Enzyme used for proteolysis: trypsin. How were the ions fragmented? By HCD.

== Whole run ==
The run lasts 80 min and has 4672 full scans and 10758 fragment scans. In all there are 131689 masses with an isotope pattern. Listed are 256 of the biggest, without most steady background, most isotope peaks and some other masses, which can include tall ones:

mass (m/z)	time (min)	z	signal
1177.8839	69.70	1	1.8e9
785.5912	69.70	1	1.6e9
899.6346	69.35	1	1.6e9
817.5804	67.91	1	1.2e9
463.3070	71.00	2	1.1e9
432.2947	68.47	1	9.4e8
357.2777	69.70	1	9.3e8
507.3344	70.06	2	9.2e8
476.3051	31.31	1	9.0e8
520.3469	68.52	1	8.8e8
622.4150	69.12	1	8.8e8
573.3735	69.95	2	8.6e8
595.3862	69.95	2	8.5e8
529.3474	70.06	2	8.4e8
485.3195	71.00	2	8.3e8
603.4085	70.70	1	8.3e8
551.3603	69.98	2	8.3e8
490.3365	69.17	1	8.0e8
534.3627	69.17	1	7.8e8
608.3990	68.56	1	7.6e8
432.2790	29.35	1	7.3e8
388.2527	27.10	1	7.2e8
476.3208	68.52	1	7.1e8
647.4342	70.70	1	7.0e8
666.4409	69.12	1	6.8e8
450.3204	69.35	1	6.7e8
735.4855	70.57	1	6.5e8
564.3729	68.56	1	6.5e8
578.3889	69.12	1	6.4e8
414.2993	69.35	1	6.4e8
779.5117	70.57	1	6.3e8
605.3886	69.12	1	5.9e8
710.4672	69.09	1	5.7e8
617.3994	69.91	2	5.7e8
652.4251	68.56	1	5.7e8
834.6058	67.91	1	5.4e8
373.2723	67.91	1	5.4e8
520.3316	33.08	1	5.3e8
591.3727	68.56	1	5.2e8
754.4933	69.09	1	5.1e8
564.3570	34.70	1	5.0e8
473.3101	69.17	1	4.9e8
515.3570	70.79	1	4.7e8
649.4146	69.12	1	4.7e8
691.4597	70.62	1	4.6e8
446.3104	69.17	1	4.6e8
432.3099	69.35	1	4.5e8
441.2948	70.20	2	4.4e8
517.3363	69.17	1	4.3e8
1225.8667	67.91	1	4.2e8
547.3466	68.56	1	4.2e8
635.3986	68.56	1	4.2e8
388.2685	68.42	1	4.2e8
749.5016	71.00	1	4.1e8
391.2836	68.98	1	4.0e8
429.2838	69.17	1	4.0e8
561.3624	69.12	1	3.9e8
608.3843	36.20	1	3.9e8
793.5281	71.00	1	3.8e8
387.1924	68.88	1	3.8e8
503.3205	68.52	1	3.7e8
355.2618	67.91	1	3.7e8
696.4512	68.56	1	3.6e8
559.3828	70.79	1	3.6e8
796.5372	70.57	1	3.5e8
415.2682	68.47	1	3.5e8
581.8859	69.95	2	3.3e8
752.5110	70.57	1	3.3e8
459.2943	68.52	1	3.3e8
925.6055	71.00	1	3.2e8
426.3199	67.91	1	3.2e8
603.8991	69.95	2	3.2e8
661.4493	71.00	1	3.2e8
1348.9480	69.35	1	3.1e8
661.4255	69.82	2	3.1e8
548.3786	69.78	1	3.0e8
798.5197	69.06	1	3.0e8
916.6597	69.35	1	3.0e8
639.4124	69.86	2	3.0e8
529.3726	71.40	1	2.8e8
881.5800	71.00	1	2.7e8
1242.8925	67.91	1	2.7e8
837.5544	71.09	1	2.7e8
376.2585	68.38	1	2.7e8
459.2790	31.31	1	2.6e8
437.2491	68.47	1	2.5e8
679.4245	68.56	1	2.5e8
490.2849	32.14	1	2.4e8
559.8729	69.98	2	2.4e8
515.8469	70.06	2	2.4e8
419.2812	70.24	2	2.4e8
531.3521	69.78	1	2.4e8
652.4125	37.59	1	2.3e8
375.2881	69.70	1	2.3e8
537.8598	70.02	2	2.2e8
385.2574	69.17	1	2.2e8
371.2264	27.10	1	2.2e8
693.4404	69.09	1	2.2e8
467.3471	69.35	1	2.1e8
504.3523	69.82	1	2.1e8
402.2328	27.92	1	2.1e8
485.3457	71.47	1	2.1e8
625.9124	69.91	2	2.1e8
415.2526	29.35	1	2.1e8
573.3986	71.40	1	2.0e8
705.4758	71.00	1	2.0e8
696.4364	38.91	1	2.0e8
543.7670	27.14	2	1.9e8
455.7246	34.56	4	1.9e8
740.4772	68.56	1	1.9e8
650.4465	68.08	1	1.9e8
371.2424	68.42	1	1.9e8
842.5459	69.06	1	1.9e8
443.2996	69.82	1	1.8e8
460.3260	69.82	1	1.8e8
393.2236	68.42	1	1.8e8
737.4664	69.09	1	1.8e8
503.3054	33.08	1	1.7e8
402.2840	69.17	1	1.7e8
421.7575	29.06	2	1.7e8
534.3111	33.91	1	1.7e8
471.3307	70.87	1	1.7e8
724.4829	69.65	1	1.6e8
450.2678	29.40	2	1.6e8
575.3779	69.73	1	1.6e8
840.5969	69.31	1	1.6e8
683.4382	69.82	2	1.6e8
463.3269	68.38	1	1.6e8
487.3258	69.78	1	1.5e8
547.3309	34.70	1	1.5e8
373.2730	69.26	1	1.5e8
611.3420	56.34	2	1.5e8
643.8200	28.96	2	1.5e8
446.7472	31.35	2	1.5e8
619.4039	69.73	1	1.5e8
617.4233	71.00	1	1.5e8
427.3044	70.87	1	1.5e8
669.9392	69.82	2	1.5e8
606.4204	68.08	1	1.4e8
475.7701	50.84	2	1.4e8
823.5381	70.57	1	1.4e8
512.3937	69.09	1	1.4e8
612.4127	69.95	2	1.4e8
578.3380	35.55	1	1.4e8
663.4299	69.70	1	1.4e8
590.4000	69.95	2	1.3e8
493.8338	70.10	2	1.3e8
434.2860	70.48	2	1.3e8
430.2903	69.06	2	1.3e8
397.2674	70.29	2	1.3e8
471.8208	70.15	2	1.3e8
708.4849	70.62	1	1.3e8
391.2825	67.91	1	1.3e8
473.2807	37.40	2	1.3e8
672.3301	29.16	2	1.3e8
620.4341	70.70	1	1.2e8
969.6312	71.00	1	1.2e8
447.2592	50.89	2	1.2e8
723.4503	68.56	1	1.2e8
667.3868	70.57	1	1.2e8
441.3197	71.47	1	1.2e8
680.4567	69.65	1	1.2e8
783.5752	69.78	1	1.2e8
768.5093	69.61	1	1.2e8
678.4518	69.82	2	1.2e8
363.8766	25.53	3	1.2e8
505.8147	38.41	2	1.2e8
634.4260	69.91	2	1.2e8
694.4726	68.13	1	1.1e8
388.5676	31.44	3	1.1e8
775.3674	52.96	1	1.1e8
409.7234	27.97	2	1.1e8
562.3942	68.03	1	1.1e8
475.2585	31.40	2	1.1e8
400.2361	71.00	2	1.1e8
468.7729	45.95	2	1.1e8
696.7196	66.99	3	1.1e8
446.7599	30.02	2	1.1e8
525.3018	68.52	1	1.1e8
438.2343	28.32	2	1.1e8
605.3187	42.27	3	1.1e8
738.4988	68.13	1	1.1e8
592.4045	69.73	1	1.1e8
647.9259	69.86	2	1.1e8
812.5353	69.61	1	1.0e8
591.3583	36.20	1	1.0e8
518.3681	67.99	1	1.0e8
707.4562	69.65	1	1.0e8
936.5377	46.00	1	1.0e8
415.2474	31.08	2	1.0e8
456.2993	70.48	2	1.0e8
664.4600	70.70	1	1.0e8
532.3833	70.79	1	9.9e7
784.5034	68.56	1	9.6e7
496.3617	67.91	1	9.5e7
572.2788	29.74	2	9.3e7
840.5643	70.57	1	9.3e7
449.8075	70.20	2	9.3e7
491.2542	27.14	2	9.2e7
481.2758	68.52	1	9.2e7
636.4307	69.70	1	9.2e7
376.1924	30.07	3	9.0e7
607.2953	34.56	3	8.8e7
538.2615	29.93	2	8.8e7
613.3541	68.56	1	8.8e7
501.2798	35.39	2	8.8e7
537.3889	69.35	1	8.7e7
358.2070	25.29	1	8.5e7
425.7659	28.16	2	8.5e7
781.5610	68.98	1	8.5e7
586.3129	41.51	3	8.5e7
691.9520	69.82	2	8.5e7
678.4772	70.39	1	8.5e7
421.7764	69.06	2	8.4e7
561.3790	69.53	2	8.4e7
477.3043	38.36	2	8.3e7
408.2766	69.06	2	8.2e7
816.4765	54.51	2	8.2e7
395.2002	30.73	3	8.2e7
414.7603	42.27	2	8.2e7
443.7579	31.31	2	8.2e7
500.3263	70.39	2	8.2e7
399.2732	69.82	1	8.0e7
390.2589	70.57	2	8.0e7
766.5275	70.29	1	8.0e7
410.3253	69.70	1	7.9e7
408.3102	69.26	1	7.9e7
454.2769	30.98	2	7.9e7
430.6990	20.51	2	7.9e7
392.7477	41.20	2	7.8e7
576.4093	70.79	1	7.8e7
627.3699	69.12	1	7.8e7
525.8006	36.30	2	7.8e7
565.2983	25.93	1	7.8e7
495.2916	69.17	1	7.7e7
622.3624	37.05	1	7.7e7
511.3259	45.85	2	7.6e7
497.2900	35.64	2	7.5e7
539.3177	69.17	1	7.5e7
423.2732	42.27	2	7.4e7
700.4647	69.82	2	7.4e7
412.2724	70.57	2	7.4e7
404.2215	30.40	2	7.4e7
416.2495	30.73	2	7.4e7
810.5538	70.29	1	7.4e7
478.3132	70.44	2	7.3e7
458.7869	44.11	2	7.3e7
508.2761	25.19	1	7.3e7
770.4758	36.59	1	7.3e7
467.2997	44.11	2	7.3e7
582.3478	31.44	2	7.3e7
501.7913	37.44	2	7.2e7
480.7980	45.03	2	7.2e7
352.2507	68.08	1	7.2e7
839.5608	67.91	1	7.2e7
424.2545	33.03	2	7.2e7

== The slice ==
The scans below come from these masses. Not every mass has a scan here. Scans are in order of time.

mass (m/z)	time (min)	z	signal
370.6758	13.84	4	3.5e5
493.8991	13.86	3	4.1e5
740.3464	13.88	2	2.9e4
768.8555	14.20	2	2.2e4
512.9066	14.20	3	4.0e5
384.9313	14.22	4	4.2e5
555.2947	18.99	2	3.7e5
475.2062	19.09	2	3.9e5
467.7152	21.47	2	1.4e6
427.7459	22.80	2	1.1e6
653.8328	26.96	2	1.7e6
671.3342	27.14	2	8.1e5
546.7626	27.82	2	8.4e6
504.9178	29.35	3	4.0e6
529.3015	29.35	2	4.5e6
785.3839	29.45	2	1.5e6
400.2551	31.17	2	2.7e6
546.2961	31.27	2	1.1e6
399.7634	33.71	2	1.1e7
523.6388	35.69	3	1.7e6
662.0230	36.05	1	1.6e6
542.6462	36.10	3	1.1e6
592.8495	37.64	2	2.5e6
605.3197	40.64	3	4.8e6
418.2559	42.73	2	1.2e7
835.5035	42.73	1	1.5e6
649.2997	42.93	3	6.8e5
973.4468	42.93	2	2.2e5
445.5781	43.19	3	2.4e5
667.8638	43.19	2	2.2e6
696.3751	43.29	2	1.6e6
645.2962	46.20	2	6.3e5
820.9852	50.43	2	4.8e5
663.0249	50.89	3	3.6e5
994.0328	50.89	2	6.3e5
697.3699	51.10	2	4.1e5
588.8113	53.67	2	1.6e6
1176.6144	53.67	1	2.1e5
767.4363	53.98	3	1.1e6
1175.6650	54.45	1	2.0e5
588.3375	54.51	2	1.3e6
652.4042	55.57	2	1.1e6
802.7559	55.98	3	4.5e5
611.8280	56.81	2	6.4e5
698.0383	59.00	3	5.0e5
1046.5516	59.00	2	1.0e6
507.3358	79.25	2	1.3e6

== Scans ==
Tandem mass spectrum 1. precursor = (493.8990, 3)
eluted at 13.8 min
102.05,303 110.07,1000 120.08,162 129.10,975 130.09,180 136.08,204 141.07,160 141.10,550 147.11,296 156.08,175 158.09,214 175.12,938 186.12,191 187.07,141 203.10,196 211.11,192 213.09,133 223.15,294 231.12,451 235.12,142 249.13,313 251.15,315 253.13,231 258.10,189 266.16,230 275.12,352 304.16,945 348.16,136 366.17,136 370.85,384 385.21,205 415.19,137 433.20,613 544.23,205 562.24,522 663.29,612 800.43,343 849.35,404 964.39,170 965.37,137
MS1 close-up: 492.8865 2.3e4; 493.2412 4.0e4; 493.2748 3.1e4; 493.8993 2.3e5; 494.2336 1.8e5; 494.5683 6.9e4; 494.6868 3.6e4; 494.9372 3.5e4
Fragment annotation: 102.05 is imm. E; 110.07 is imm. H; 158.09 is y1-NH3; 175.12 is y1; 187.07 is GE internal; 223.15 is HL-CO internal; 249.13 is b2-NH3; 251.15 is HL internal; 266.16 is b2; 275.12 is HH internal; 304.16 is y2; 366.17 is HLD internal; 385.21 is b3-H2O; 415.19 is y3-H2O; 433.20 is y3; 544.23 is y4-H2O; 562.24 is y4; 663.29 is y5; 849.35 is y7; 964.39 is y8
Best hit: KHHLDGETEEER
Conf.: 99%

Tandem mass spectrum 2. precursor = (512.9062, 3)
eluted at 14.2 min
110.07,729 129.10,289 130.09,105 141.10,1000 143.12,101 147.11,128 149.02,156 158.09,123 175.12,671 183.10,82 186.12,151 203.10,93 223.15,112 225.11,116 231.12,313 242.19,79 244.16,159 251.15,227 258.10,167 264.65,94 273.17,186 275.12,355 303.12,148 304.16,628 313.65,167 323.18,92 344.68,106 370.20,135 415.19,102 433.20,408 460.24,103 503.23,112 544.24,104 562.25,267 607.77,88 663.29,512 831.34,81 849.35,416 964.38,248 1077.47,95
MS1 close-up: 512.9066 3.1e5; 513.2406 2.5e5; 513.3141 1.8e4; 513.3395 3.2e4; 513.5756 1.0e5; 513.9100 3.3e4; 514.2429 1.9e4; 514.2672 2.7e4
Relative to scan 1, the neutral mass is about 57.02 Da heavier. The peaks in common include that scan's y1, y2, y3, y4, y5, y7 and y8. Moved by the same mass: scan 1's b2 to 323.18.
Fragment annotation: 110.07 is imm. H; 158.09 is y1-NH3; 175.12 is y1; 186.12 is b1; 223.15 is HL-CO internal; 251.15 is HL internal; 275.12 is HH internal; 304.16 is y2; 323.18 is b2; 344.68 is b5^2; 415.19 is y3-H2O; 433.20 is y3; 460.24 is b3; 503.23 is HHLD internal; 544.24 is y4-H2O; 562.25 is y4; 607.77 is y10^2; 663.29 is y5; 831.34 is y7-H2O; 849.35 is y7; 964.38 is y8; 1077.47 is y9
Best hit: [Carbamidomethyl]-KHHLDGETEEER
Conf.: 85%

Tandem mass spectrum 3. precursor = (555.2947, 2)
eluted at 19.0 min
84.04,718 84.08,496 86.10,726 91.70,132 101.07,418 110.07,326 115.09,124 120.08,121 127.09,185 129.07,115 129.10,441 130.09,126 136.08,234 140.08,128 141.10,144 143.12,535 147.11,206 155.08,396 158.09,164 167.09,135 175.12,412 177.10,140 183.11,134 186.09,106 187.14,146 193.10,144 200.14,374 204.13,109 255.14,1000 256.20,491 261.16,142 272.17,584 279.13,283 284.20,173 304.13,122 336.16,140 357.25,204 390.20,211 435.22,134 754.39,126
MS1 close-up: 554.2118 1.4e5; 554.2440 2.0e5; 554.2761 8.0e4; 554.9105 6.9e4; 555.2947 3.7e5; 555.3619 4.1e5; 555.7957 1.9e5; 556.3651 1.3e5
Fragment annotation: 84.04 is imm. E-H2O; 84.08 is imm. K-NH3; 101.07 is a1; 110.07 is imm. H; 129.10 is y1-H2O; 130.09 is y1-NH3; 147.11 is y1; 200.14 is a2; 261.16 is y2; 754.39 is y6
Best hit: QVQEARHNK
Conf.: 40%
Lower-ranked matches: NLQAQVSH[Carbamidomethyl]R (25%)

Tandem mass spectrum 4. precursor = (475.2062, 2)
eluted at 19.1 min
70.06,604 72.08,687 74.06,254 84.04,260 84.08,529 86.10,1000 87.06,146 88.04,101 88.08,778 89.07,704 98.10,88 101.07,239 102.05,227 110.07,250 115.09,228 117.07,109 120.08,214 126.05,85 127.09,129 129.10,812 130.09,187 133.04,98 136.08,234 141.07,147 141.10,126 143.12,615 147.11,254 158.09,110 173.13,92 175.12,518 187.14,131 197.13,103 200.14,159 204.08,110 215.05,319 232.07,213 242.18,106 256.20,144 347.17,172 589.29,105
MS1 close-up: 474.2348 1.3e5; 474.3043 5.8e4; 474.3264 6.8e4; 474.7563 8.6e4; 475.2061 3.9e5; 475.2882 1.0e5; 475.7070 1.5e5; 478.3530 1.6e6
Fragment annotation: 84.04 is imm. E-H2O; 86.10 is imm. L/I; 88.04 is imm. D; 102.05 is imm. E; 133.04 is imm. C(cam); 158.09 is y1-NH3; 175.12 is y1; 204.08 is a2; 232.07 is b2; 347.17 is y3; 589.29 is y5
Best hit: AC[Carbamidomethyl]ELEGDR
Conf.: 55%

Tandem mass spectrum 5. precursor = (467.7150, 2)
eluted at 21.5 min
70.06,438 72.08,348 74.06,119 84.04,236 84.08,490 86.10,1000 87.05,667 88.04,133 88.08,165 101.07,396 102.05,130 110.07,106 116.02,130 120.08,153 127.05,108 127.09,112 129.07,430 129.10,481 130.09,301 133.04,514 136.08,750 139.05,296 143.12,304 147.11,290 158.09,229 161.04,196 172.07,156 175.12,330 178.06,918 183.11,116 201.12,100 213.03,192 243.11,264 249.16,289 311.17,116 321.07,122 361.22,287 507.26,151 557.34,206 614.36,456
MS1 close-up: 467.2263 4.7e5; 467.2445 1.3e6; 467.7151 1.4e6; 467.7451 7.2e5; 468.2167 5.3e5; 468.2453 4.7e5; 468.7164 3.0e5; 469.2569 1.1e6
Fragment annotation: 70.06 is imm. P; 72.08 is imm. V; 133.04 is a1; 158.09 is y1-NH3; 175.12 is y1; 321.07 is b2; 361.22 is y3; 557.34 is y5; 614.36 is y6
Best hit: C[Carbamidomethyl]C[Carbamidomethyl]GPVSVR
Conf.: 95%

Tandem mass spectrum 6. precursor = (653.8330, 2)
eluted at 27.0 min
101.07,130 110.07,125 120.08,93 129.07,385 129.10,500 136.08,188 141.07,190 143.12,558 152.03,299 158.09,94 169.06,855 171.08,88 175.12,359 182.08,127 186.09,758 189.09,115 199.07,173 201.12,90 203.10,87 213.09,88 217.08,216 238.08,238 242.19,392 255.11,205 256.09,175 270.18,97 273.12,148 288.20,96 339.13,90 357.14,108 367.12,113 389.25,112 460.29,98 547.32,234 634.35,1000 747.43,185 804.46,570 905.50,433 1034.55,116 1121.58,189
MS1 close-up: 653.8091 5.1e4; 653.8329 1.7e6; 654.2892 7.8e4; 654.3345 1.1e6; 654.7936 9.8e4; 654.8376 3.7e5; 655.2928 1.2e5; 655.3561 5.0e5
Fragment annotation: 101.07 is imm. Q; 158.09 is a2; 169.06 is b2-NH3; 175.12 is y1; 186.09 is b2; 189.09 is SE-CO internal; 199.07 is SE-H2O internal; 201.12 is IS internal; 217.08 is SE internal; 255.11 is b3-H2O; 256.09 is b3-NH3; 273.12 is b3; 288.20 is y2; 389.25 is y3; 460.29 is y4; 547.32 is y5; 634.35 is y6; 747.43 is y7; 804.46 is y8; 905.50 is y9; 1034.55 is y10; 1121.58 is y11
Best hit: GQSETGISSATLR
Conf.: 99%

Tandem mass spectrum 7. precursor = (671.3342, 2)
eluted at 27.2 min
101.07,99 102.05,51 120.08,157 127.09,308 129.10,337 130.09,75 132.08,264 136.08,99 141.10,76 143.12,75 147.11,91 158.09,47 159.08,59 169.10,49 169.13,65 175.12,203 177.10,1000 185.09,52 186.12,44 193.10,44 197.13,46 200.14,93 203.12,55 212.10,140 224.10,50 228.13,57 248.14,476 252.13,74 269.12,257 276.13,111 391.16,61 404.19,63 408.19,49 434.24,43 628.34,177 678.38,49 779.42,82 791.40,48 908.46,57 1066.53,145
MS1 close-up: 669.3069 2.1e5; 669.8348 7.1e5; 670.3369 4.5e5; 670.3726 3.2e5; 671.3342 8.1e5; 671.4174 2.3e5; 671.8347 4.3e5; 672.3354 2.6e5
Fragment annotation: 102.05 is imm. E; 120.08 is imm. F; 158.09 is y1-NH3; 159.08 is GT internal; 175.12 is y1; 177.10 is a2; 248.14 is a3; 276.13 is b3; 678.38 is y6; 779.42 is y7; 908.46 is y8; 1066.53 is y10
Best hit: FGAGTETTSTTLR
Conf.: 85%

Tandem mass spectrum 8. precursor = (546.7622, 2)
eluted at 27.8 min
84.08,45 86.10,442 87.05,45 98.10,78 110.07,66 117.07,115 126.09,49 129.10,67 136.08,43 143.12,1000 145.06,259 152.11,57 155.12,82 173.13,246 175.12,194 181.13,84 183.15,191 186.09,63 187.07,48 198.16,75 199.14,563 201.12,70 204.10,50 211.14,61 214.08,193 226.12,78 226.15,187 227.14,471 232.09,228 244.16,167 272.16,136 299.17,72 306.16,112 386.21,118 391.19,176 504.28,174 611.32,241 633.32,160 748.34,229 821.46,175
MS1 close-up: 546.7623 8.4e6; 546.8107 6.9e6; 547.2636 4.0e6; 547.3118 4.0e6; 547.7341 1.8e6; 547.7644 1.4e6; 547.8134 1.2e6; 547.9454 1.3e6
Fragment annotation: 86.10 is imm. L/I; 117.07 is a2; 145.06 is b2; 175.12 is y1; 204.10 is a3; 214.08 is b3-H2O; 232.09 is b3; 391.19 is y3; 504.28 is y4; 633.32 is y5; 748.34 is y6
Best hit: SGSLDELSER
Conf.: 99%

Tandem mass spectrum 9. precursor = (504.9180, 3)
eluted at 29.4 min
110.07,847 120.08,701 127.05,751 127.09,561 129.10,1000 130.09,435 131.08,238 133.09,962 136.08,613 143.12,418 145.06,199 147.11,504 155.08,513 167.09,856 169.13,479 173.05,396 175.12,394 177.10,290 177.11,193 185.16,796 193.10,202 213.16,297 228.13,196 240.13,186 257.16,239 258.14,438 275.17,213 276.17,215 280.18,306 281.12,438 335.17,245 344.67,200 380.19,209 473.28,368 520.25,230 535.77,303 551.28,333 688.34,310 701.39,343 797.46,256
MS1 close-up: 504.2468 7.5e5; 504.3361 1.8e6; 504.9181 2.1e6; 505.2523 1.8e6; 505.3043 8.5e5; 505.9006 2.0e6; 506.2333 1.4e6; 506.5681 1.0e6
Fragment annotation: 110.07 is imm. H; 120.08 is imm. F; 129.10 is y1-H2O; 130.09 is y1-NH3; 145.06 is a2; 147.11 is y1; 173.05 is b2; 257.16 is y2-H2O; 258.14 is y2-NH3; 275.17 is y2; 344.67 is y5^2; 535.77 is y9-NH3^2; 551.28 is y4; 688.34 is y5
Best hit: GDGPVQGTIHFEQK
Conf.: 90%

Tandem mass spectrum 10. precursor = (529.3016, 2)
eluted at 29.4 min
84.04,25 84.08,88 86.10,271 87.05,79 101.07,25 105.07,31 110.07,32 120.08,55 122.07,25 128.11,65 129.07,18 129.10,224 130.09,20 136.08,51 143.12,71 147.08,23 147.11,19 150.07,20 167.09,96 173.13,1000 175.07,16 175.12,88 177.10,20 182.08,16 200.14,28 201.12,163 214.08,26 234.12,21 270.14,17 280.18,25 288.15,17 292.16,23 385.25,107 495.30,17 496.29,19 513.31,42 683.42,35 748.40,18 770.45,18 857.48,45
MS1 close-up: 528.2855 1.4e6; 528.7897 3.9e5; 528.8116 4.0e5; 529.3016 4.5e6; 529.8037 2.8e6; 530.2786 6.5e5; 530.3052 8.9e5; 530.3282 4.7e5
Fragment annotation: 84.04 is imm. Q-NH3; 86.10 is imm. L/I; 101.07 is imm. Q; 147.08 is SS-CO internal; 173.13 is a2; 175.07 is SS internal; 175.12 is y1; 201.12 is b2; 270.14 is b3-H2O; 288.15 is b3; 385.25 is y3; 495.30 is y4-H2O; 496.29 is y4-NH3; 513.31 is y4; 683.42 is y6; 770.45 is y7; 857.48 is y8
Best hit: SISSGIQPIR
Conf.: 99%

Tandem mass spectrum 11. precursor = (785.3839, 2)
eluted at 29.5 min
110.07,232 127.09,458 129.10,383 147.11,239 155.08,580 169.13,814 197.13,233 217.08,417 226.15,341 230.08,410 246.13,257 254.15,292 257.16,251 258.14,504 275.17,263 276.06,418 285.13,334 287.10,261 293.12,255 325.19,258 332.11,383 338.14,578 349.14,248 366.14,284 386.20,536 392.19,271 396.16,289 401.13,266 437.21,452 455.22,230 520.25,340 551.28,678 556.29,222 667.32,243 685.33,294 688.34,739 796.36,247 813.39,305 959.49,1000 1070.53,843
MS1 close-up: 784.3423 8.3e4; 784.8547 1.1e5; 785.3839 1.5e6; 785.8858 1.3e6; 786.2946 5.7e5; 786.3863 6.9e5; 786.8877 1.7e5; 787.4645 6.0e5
Compared with scan 9, the neutral mass is about 57.02 Da heavier. Recurring here: that scan's y1, y2, y4 and y5. Moved by the same mass: scan 9's b2 to 230.08.
Fragment annotation: 110.07 is imm. H; 129.10 is y1-H2O; 147.11 is y1; 230.08 is b2; 254.15 is GPV internal; 257.16 is y2-H2O; 258.14 is y2-NH3; 275.17 is y2; 287.10 is b3; 325.19 is PVQ internal; 366.14 is b4-H2O; 386.20 is y3-H2O; 551.28 is y4; 688.34 is y5; 959.49 is y8; 1070.53 is y9-NH3
Best hit: [Carbamidomethyl]-GDGPVQGTIHFEQK
Conf.: 65%

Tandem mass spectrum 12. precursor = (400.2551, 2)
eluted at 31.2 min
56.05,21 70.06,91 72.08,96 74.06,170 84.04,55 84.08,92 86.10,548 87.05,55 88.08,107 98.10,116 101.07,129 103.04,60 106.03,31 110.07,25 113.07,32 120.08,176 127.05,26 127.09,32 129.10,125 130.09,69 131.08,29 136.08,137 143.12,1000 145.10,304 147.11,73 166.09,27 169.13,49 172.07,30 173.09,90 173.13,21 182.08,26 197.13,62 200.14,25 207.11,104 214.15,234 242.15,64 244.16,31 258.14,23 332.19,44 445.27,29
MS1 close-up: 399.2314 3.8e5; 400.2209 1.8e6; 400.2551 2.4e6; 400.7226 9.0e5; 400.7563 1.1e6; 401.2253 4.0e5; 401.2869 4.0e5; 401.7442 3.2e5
Fragment annotation: no assignments
Best hit: unknown

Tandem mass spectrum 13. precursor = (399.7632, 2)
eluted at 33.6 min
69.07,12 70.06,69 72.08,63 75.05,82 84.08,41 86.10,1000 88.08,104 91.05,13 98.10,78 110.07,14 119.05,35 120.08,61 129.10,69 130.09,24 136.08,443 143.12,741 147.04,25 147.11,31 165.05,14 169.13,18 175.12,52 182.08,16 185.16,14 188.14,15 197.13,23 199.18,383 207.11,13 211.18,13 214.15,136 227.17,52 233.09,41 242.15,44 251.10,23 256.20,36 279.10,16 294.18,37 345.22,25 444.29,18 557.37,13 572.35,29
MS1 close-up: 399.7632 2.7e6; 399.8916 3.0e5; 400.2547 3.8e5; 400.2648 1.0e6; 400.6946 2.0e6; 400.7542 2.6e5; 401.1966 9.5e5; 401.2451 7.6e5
Fragment annotation: 72.08 is imm. V; 86.10 is imm. L/I; 143.12 is a1; 175.12 is y1; 214.15 is a2; 242.15 is b2; 345.22 is y3; 444.29 is y4; 557.37 is y5
Best hit: [Carbamidomethyl]-IAIVLGR
Conf.: 15%
Lower-ranked matches: [Carbamidomethyl]-LALVLGR (15%)

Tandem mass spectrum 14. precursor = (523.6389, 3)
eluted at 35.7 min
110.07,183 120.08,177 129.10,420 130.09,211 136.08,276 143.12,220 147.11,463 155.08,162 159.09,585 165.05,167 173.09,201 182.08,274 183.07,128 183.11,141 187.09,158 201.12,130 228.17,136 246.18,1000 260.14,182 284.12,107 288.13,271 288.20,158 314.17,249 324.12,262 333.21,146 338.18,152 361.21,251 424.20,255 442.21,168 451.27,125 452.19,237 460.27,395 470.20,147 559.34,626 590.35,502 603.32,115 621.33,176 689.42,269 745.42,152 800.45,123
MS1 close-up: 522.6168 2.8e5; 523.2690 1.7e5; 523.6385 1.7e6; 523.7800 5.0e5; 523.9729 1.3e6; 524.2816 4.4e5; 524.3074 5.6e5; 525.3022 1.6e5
Fragment annotation: 110.07 is imm. H; 129.10 is y1-H2O; 130.09 is y1-NH3; 147.11 is y1; 183.11 is b2-H2O; 201.12 is b2; 228.17 is y2-H2O; 246.18 is y2; 333.21 is y3; 338.18 is b3; 451.27 is b4; 590.35 is y6; 621.33 is b6-H2O; 689.42 is y7; 800.45 is y8-NH3
Best hit: VTHLSTLQVGSLSVK
Conf.: 99%

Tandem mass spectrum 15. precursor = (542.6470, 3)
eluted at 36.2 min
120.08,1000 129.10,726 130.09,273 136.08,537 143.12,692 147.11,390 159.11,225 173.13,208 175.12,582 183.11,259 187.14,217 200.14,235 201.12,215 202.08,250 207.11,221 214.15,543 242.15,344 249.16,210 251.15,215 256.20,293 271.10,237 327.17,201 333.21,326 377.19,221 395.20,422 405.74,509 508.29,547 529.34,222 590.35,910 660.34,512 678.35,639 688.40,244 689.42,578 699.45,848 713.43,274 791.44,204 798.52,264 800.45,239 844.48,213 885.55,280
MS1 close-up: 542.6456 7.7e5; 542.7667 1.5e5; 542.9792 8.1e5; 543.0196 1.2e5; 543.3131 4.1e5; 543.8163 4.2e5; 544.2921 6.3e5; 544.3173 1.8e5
Fragment annotation: 129.10 is y1-H2O; 130.09 is y1-NH3; 147.11 is y1; 173.13 is a2; 183.11 is b2-H2O; 201.12 is b2; 333.21 is y3; 377.19 is b3-H2O; 395.20 is b3; 508.29 is b4; 590.35 is y6; 678.35 is b6-H2O; 689.42 is y7; 791.44 is b7-H2O; 800.45 is y8-NH3
Best hit: VTH[Carbamidomethyl]LSTLQVGSLSVK
Conf.: 30%
Lower-ranked matches: [Carbamidomethyl]-VTHLSTLQVGSLSVK (10%)

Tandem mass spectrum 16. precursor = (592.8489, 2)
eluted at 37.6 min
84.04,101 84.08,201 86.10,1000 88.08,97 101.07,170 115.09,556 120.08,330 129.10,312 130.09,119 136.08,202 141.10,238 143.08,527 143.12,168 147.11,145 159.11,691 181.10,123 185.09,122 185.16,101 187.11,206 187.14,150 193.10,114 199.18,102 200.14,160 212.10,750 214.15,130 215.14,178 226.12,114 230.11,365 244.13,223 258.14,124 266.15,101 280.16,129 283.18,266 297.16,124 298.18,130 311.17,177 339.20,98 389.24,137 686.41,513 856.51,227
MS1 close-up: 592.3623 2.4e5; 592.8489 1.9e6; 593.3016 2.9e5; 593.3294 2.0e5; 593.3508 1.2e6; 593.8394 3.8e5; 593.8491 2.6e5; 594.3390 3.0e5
Fragment annotation: 84.04 is imm. E-H2O; 84.08 is imm. K-NH3; 86.10 is imm. L/I; 115.09 is a2; 129.10 is y1-H2O; 130.09 is y1-NH3; 143.08 is b2; 147.11 is y1; 159.11 is SV-CO internal; 187.11 is SV internal; 212.10 is b3-H2O; 226.12 is SVG-H2O internal; 230.11 is b3; 244.13 is SVG internal; 258.14 is y2-H2O; 280.16 is PTV-H2O internal; 298.18 is PTV internal; 311.17 is b4-H2O; 389.24 is y3; 686.41 is y6; 856.51 is y8
Best hit: AASVGLPTVLEK
Conf.: 99%

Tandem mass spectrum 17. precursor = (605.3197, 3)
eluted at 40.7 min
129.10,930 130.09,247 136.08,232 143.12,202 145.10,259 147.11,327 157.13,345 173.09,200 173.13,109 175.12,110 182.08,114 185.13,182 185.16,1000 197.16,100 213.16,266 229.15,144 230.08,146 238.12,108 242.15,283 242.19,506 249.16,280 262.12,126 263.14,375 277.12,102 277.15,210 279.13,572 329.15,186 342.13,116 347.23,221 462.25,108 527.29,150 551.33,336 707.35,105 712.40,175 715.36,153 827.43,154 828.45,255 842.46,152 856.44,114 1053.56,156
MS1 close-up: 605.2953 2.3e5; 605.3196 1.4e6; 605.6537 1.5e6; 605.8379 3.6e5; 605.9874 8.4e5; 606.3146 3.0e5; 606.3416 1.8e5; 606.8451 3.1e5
Fragment annotation: no assignments
Best hit: unidentified

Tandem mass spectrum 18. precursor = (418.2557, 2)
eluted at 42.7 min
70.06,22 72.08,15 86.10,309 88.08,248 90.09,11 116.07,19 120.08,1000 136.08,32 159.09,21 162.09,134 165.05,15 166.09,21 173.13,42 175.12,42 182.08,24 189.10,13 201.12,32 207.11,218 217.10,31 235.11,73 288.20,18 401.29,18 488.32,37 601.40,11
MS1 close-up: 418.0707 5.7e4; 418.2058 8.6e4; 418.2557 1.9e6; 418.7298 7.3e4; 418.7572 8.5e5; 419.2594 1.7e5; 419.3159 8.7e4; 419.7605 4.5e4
Fragment annotation: 86.10 is imm. L/I; 120.08 is imm. F; 173.13 is SL-CO internal; 175.12 is y1; 201.12 is SL internal; 207.11 is a2; 217.10 is b2-H2O; 235.11 is b2; 288.20 is y2; 401.29 is y3; 488.32 is y4; 601.40 is y5
Best hit: FSLSILR
Conf.: 90%

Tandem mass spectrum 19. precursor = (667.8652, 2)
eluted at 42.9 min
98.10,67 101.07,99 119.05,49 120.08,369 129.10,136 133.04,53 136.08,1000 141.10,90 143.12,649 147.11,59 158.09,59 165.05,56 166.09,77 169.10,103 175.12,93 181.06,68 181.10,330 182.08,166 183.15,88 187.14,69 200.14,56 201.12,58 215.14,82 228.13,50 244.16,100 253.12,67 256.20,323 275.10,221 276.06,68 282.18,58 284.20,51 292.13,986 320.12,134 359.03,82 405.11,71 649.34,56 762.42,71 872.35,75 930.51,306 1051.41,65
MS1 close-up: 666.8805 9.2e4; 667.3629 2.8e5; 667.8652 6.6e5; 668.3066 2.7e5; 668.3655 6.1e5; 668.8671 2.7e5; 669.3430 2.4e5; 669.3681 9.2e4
Fragment annotation: 101.07 is imm. Q; 120.08 is imm. F; 136.08 is imm. Y; 141.10 is PA-CO internal; 158.09 is y1-NH3; 169.10 is PA internal; 175.12 is y1; 275.10 is b2-NH3; 282.18 is IPA internal; 292.13 is b2; 649.34 is y6; 762.42 is y7; 930.51 is y9
Best hit: YQIPALAQAGFR
Conf.: 90%

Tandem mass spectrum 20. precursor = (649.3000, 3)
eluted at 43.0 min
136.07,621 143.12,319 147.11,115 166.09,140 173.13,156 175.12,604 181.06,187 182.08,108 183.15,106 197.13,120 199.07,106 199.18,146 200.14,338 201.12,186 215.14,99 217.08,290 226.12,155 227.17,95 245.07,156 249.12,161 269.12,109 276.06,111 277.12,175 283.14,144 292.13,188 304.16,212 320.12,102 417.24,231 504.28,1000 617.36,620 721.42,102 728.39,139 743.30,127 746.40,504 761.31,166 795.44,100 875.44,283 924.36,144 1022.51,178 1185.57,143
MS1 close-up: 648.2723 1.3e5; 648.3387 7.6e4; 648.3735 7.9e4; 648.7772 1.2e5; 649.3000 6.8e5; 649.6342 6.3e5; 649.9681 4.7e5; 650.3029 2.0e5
Fragment annotation: 136.07 is imm. Y; 173.13 is LS-CO internal; 175.12 is y1; 201.12 is LS internal; 217.08 is a2; 245.07 is b2; 249.12 is FE-CO internal; 276.06 is C[Carbamidomethyl]D internal; 277.12 is FE internal; 304.16 is y2; 417.24 is y3; 504.28 is y4; 617.36 is y5; 728.39 is y6-H2O; 743.30 is b6-H2O; 746.40 is y6; 761.31 is b6; 875.44 is y7; 924.36 is b7; 1022.51 is y8; 1185.57 is y9
Best hit: DEC[Carbamidomethyl]DKLYFEELSLER
Conf.: 99%

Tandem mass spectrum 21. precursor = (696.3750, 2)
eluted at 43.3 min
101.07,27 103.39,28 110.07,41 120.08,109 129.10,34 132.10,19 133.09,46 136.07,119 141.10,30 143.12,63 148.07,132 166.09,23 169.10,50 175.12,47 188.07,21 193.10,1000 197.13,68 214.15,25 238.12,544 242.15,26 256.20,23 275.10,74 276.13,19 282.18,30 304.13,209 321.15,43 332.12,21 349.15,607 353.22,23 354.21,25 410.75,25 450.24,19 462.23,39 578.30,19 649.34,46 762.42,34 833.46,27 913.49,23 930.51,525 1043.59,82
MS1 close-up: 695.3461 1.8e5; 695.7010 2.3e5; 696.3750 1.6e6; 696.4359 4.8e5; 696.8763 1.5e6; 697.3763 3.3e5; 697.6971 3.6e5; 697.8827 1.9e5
Against scan 19, the neutral mass is about 57.02 Da heavier. The peaks in common include that scan's y1, y6, y7 and y9. Moved by the same mass: scan 19's b2 to 349.15.
Fragment annotation: 101.07 is imm. Q; 120.08 is imm. F; 136.07 is imm. Y; 141.10 is PA-CO internal; 169.10 is PA internal; 175.12 is y1; 193.10 is a1; 214.15 is QI-CO internal; 242.15 is QI internal; 276.13 is AGF internal; 282.18 is IPA internal; 321.15 is a2; 332.12 is b2-NH3; 349.15 is b2; 353.22 is PALA internal; 450.24 is y4; 462.23 is b3; 578.30 is y5; 649.34 is y6; 762.42 is y7; 833.46 is y8; 913.49 is y9-NH3; 930.51 is y9; 1043.59 is y10
Best hit: [Carbamidomethyl]-YQIPALAQAGFR
Conf.: 70%

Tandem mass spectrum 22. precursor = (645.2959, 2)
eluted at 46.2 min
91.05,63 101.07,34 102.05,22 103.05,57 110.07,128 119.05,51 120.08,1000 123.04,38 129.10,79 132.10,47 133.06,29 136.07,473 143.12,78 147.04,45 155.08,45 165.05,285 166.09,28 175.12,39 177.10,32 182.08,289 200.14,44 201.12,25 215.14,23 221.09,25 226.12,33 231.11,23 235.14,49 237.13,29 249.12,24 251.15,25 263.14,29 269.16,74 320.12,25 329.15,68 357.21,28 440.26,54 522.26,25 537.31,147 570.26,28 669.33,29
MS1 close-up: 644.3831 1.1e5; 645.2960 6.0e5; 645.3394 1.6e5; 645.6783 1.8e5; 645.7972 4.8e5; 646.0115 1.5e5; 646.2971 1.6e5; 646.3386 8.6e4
Fragment annotation: 102.05 is imm. E; 110.07 is imm. H; 120.08 is imm. F; 136.07 is imm. Y; 177.10 is a2; 182.08 is y1; 235.14 is VY-CO internal; 237.13 is HV internal; 251.15 is IH internal; 263.14 is VY internal; 320.12 is b3; 329.15 is y2; 570.26 is b5; 669.33 is b6
Best hit: FGDIHVYEFY
Conf.: 75%

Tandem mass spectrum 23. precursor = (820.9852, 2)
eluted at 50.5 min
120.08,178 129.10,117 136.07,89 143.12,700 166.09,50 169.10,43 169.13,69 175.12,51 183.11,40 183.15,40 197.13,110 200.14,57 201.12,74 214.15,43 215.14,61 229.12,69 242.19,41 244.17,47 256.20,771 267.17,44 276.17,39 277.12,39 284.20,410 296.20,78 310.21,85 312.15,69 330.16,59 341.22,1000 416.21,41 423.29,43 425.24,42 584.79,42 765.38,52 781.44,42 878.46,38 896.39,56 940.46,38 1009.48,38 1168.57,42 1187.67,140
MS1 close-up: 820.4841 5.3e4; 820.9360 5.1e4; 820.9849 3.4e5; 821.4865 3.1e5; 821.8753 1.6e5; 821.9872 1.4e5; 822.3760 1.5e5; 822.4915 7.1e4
Fragment annotation: 129.10 is y1-H2O; 136.07 is imm. Y; 143.12 is a1; 169.13 is PV-CO internal; 197.13 is PV internal; 215.14 is IT internal; 244.17 is y2; 256.20 is a2; 284.20 is b2; 310.21 is IPV internal; 341.22 is b3; 423.29 is IPVI internal; 765.38 is y6; 878.46 is y7; 1187.67 is y10
Best hit: [Carbamidomethyl]-ILGIPVIITEQYPK
Conf.: 40%

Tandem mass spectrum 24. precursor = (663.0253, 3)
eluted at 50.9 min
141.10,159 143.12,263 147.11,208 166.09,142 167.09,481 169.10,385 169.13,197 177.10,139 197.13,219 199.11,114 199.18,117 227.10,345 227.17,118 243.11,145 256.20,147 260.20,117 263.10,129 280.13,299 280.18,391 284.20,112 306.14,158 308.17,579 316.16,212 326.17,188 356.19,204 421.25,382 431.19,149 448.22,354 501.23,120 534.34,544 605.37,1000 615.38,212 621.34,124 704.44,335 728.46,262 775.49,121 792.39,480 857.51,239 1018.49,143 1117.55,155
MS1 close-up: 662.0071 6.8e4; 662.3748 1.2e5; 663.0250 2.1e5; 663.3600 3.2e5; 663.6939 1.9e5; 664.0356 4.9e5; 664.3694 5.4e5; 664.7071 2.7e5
Fragment annotation: 263.10 is y2-NH3; 280.13 is y2; 431.19 is y4-NH3; 448.22 is y4; 501.23 is b10-NH3^2; 621.34 is b6; 792.39 is b8; 1018.49 is b10; 1117.55 is b11
Best hit: HIADLAGNPEVILPVPAFN
Conf.: 90%

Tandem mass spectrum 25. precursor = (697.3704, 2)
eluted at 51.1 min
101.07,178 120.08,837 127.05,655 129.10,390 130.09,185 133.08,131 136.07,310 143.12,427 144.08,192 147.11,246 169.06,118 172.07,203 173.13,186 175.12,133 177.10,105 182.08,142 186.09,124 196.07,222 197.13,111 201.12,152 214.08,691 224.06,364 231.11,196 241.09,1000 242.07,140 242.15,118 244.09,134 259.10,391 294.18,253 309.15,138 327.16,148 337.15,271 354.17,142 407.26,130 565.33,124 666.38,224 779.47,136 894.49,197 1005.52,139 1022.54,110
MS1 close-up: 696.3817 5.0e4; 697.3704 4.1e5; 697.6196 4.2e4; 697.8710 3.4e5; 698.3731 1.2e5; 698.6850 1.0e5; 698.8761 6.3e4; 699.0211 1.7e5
Fragment annotation: 101.07 is imm. Q; 120.08 is imm. F; 129.10 is y1-H2O; 130.09 is y1-NH3; 144.08 is a1; 147.11 is y1; 172.07 is b1; 173.13 is SI-CO internal; 201.12 is SI internal; 231.11 is a2; 241.09 is b2-H2O; 242.07 is b2-NH3; 242.15 is IQ internal; 244.09 is QD internal; 259.10 is b2; 294.18 is y2; 354.17 is b3-H2O; 407.26 is y3; 565.33 is y5; 666.38 is y6; 779.47 is y7; 894.49 is y8; 1005.52 is y9-NH3; 1022.54 is y9
Best hit: [Carbamidomethyl]-NSIQDITSALFK
Conf.: 85%

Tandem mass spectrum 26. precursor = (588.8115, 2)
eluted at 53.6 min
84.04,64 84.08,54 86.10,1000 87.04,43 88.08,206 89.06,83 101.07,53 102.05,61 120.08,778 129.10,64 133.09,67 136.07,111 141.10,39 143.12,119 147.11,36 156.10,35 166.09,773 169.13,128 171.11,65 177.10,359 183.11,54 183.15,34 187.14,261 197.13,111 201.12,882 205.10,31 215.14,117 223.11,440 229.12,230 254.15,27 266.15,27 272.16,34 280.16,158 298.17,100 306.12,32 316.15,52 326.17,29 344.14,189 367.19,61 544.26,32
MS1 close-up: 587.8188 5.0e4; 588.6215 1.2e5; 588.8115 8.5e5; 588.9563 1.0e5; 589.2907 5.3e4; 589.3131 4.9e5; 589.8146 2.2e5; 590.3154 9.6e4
Fragment annotation: 86.10 is imm. L/I; 120.08 is imm. F; 143.12 is IG-CO internal; 166.09 is y1; 169.13 is PV-CO internal; 171.11 is IG internal; 187.14 is TI-CO internal; 197.13 is PV internal; 201.12 is a2; 205.10 is y2-H2O; 215.14 is TI internal; 223.11 is y2; 229.12 is b2; 254.15 is TIG-H2O internal; 272.16 is TIG internal; 280.16 is LSP-H2O internal; 298.17 is LSP internal; 316.15 is a3; 344.14 is b3; 544.26 is b5
Best hit: DIDLSPVTIGF
Conf.: 98%

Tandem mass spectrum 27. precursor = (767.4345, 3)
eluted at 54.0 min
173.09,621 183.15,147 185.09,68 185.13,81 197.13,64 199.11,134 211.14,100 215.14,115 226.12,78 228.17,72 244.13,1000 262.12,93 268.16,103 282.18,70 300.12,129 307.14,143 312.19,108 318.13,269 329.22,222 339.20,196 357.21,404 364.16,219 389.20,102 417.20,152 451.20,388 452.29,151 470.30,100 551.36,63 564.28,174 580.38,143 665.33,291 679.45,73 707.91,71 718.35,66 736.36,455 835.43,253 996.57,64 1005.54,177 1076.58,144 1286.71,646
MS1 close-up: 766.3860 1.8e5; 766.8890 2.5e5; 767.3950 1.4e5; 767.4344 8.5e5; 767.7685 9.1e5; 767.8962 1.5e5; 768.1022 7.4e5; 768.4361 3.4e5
Fragment annotation: 173.09 is b2; 183.15 is PI-CO internal; 185.13 is AL internal; 197.13 is IT-H2O internal; 211.14 is PI internal; 215.14 is IT internal; 226.12 is b3-H2O; 228.17 is VK internal; 244.13 is b3; 282.18 is PIA internal; 300.12 is TTD-H2O internal; 307.14 is y2; 318.13 is TTD internal; 329.22 is a4; 339.20 is b4-H2O; 357.21 is b4; 364.16 is y3; 417.20 is TTDV internal; 451.20 is y4; 452.29 is b5-H2O; 470.30 is b5; 551.36 is PIAGLV internal; 564.28 is y5; 665.33 is y6; 707.91 is y14^2; 718.35 is y7-H2O; 736.36 is y7; 835.43 is y8; 996.57 is b10-H2O; 1005.54 is y10; 1076.58 is y11; 1286.71 is y13
Best hit: TAALITTDVKPIAGLVATLSGC[Carbamidomethyl]K
Conf.: 99%

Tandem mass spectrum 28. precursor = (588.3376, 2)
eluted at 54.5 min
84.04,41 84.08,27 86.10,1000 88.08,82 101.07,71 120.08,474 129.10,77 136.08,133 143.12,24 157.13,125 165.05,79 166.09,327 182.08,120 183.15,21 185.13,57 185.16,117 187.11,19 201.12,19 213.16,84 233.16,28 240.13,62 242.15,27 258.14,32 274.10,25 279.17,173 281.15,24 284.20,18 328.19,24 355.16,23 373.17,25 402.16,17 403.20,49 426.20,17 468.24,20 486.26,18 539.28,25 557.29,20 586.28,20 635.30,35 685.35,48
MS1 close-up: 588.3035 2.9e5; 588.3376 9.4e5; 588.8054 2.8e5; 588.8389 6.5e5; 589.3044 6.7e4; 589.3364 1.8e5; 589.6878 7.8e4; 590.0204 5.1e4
Fragment annotation: 84.04 is imm. Q-NH3; 86.10 is imm. L/I; 101.07 is imm. Q; 120.08 is imm. F; 157.13 is a2; 166.09 is y1; 185.13 is b2; 185.16 is VI-CO internal; 213.16 is VI internal; 242.15 is LQ internal; 274.10 is SAD internal; 279.17 is y2; 328.19 is DVI internal; 373.17 is SADV internal; 402.16 is QSAD internal; 586.28 is b6; 685.35 is b7
Best hit: ALQSADVIVLF
Conf.: 99%

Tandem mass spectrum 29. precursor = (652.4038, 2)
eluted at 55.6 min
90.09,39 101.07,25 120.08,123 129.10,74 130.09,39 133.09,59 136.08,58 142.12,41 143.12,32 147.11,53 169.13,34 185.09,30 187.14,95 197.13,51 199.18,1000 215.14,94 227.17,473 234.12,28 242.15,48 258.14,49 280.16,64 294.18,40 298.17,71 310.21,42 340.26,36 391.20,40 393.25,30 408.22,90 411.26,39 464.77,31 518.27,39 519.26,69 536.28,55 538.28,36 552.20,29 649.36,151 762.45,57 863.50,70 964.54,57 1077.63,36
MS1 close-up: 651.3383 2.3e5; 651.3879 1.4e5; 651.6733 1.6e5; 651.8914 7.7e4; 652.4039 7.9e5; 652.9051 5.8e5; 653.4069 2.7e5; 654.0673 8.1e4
Fragment annotation: 101.07 is imm. Q; 120.08 is imm. F; 129.10 is y1-H2O; 130.09 is y1-NH3; 147.11 is y1; 187.14 is LT-CO internal; 197.13 is LT-H2O internal; 199.18 is a2; 215.14 is LT internal; 227.17 is b2; 242.15 is LQ internal; 294.18 is y2; 340.26 is b3; 391.20 is y3-NH3; 408.22 is y3; 518.27 is y4-H2O; 519.26 is y4-NH3; 536.28 is y4; 649.36 is y5; 762.45 is y6; 863.50 is y7; 964.54 is y8; 1077.63 is y9
Best hit: LILTTILQNFK
Conf.: 99%

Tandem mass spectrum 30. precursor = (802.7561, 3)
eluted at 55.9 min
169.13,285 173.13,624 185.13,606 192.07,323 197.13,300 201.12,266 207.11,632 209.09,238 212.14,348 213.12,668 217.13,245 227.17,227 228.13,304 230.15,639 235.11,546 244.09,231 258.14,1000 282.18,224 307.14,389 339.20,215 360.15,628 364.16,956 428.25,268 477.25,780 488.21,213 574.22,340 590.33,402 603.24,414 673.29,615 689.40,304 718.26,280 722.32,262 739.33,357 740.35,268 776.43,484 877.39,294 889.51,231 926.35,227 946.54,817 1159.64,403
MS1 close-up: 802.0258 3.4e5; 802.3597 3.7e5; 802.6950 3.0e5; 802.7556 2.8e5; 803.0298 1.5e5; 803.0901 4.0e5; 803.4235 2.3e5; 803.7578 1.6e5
Fragment annotation: 228.13 is GLG internal; 230.15 is a2; 258.14 is b2; 307.14 is y2; 364.16 is y3; 477.25 is y4; 574.22 is PGSTC[Carbamidomethyl]A internal; 590.33 is y5; 689.40 is y6; 776.43 is y7; 889.51 is y8; 946.54 is y9; 1159.64 is y12
Best hit: [Carbamidomethyl]-VTPGSTC[Carbamidomethyl]AVFGLGGVGLSVIIGC[Carbamidomethyl]K
Conf.: 35%

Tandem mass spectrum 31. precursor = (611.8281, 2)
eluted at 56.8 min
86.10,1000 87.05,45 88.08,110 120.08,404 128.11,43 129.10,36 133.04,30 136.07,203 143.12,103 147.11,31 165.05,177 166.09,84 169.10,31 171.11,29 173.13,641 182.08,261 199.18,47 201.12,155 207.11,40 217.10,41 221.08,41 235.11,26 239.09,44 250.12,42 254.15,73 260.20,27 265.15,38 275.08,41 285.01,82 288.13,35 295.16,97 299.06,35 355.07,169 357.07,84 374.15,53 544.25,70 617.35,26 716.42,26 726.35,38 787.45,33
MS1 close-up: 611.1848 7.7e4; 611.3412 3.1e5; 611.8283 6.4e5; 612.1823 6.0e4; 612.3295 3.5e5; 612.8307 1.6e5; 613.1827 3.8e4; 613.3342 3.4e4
Fragment annotation: 86.10 is imm. L/I; 87.05 is imm. N; 133.04 is imm. C(cam); 136.07 is imm. Y; 143.12 is a2; 171.11 is b2; 182.08 is y1; 295.16 is y2; 544.25 is b5
Best hit: AVC[Carbamidomethyl]NVIASLLY
Conf.: 55%

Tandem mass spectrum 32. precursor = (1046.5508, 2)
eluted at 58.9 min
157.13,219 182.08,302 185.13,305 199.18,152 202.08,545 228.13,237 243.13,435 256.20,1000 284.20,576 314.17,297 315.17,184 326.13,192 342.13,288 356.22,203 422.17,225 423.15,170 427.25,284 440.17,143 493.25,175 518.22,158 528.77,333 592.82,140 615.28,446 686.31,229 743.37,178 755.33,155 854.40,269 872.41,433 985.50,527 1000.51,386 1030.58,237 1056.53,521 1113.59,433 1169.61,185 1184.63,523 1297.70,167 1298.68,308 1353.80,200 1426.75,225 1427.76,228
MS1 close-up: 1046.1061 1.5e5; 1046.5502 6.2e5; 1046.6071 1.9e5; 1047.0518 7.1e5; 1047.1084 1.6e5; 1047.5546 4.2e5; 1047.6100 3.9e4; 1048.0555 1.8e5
Fragment annotation: 182.08 is y1; 284.20 is VIA internal; 314.17 is ALE internal; 315.17 is LNS internal; 326.13 is y3; 356.22 is LEL internal; 422.17 is y4-H2O; 423.15 is y4-NH3; 427.25 is IALE internal; 440.17 is y4; 518.22 is PTFGD internal; 592.82 is b12^2; 615.28 is PPTFGD internal; 743.37 is b7; 1000.51 is b10; 1113.59 is b11; 1184.63 is b12; 1297.70 is b13; 1426.75 is b14; 1427.76 is b14 isotope
Best hit: KPPTFGDASVIALELLNSGY
Conf.: 90%

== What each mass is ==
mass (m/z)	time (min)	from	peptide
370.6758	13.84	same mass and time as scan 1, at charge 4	KHHLDGETEEER
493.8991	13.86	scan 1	KHHLDGETEEER
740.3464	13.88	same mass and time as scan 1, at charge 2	KHHLDGETEEER
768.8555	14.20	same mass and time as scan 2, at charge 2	[Carbamidomethyl]-KHHLDGETEEER
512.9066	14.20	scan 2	[Carbamidomethyl]-KHHLDGETEEER
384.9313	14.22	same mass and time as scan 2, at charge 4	[Carbamidomethyl]-KHHLDGETEEER
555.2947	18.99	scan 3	QVQEARHNK (only a guess)
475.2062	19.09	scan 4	AC[Carbamidomethyl]ELEGDR (uncertain)
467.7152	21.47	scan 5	C[Carbamidomethyl]C[Carbamidomethyl]GPVSVR
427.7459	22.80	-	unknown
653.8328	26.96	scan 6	GQSETGISSATLR
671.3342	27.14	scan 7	FGAGTETTSTTLR
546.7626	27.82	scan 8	SGSLDELSER
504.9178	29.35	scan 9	GDGPVQGTIHFEQK
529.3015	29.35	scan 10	SISSGIQPIR
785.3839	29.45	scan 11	[Carbamidomethyl]-GDGPVQGTIHFEQK (uncertain)
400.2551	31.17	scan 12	unknown
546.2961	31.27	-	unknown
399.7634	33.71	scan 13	[Carbamidomethyl]-IAIVLGR (only a guess)
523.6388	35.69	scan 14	VTHLSTLQVGSLSVK
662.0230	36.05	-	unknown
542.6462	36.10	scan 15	VTH[Carbamidomethyl]LSTLQVGSLSVK (only a guess)
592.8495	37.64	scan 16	AASVGLPTVLEK
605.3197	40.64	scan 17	unknown
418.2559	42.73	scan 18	FSLSILR
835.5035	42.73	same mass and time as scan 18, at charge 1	FSLSILR
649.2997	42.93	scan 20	DEC[Carbamidomethyl]DKLYFEELSLER
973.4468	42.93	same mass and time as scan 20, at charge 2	DEC[Carbamidomethyl]DKLYFEELSLER
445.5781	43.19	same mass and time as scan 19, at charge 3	YQIPALAQAGFR
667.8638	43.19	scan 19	YQIPALAQAGFR
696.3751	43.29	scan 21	[Carbamidomethyl]-YQIPALAQAGFR (uncertain)
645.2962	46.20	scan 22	FGDIHVYEFY (uncertain)
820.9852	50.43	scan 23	[Carbamidomethyl]-ILGIPVIITEQYPK (only a guess)
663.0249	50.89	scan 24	HIADLAGNPEVILPVPAFN
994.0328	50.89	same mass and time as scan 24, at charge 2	HIADLAGNPEVILPVPAFN
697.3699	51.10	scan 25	[Carbamidomethyl]-NSIQDITSALFK
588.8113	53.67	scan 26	DIDLSPVTIGF
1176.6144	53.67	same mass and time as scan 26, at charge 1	DIDLSPVTIGF
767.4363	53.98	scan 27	TAALITTDVKPIAGLVATLSGC[Carbamidomethyl]K
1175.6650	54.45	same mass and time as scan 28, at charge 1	ALQSADVIVLF
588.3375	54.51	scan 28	ALQSADVIVLF
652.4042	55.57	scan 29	LILTTILQNFK
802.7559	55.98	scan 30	[Carbamidomethyl]-VTPGSTC[Carbamidomethyl]AVFGLGGVGLSVIIGC[Carbamidomethyl]K (only a guess)
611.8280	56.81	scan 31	AVC[Carbamidomethyl]NVIASLLY (uncertain)
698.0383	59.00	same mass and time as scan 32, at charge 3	KPPTFGDASVIALELLNSGY
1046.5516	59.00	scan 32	KPPTFGDASVIALELLNSGY
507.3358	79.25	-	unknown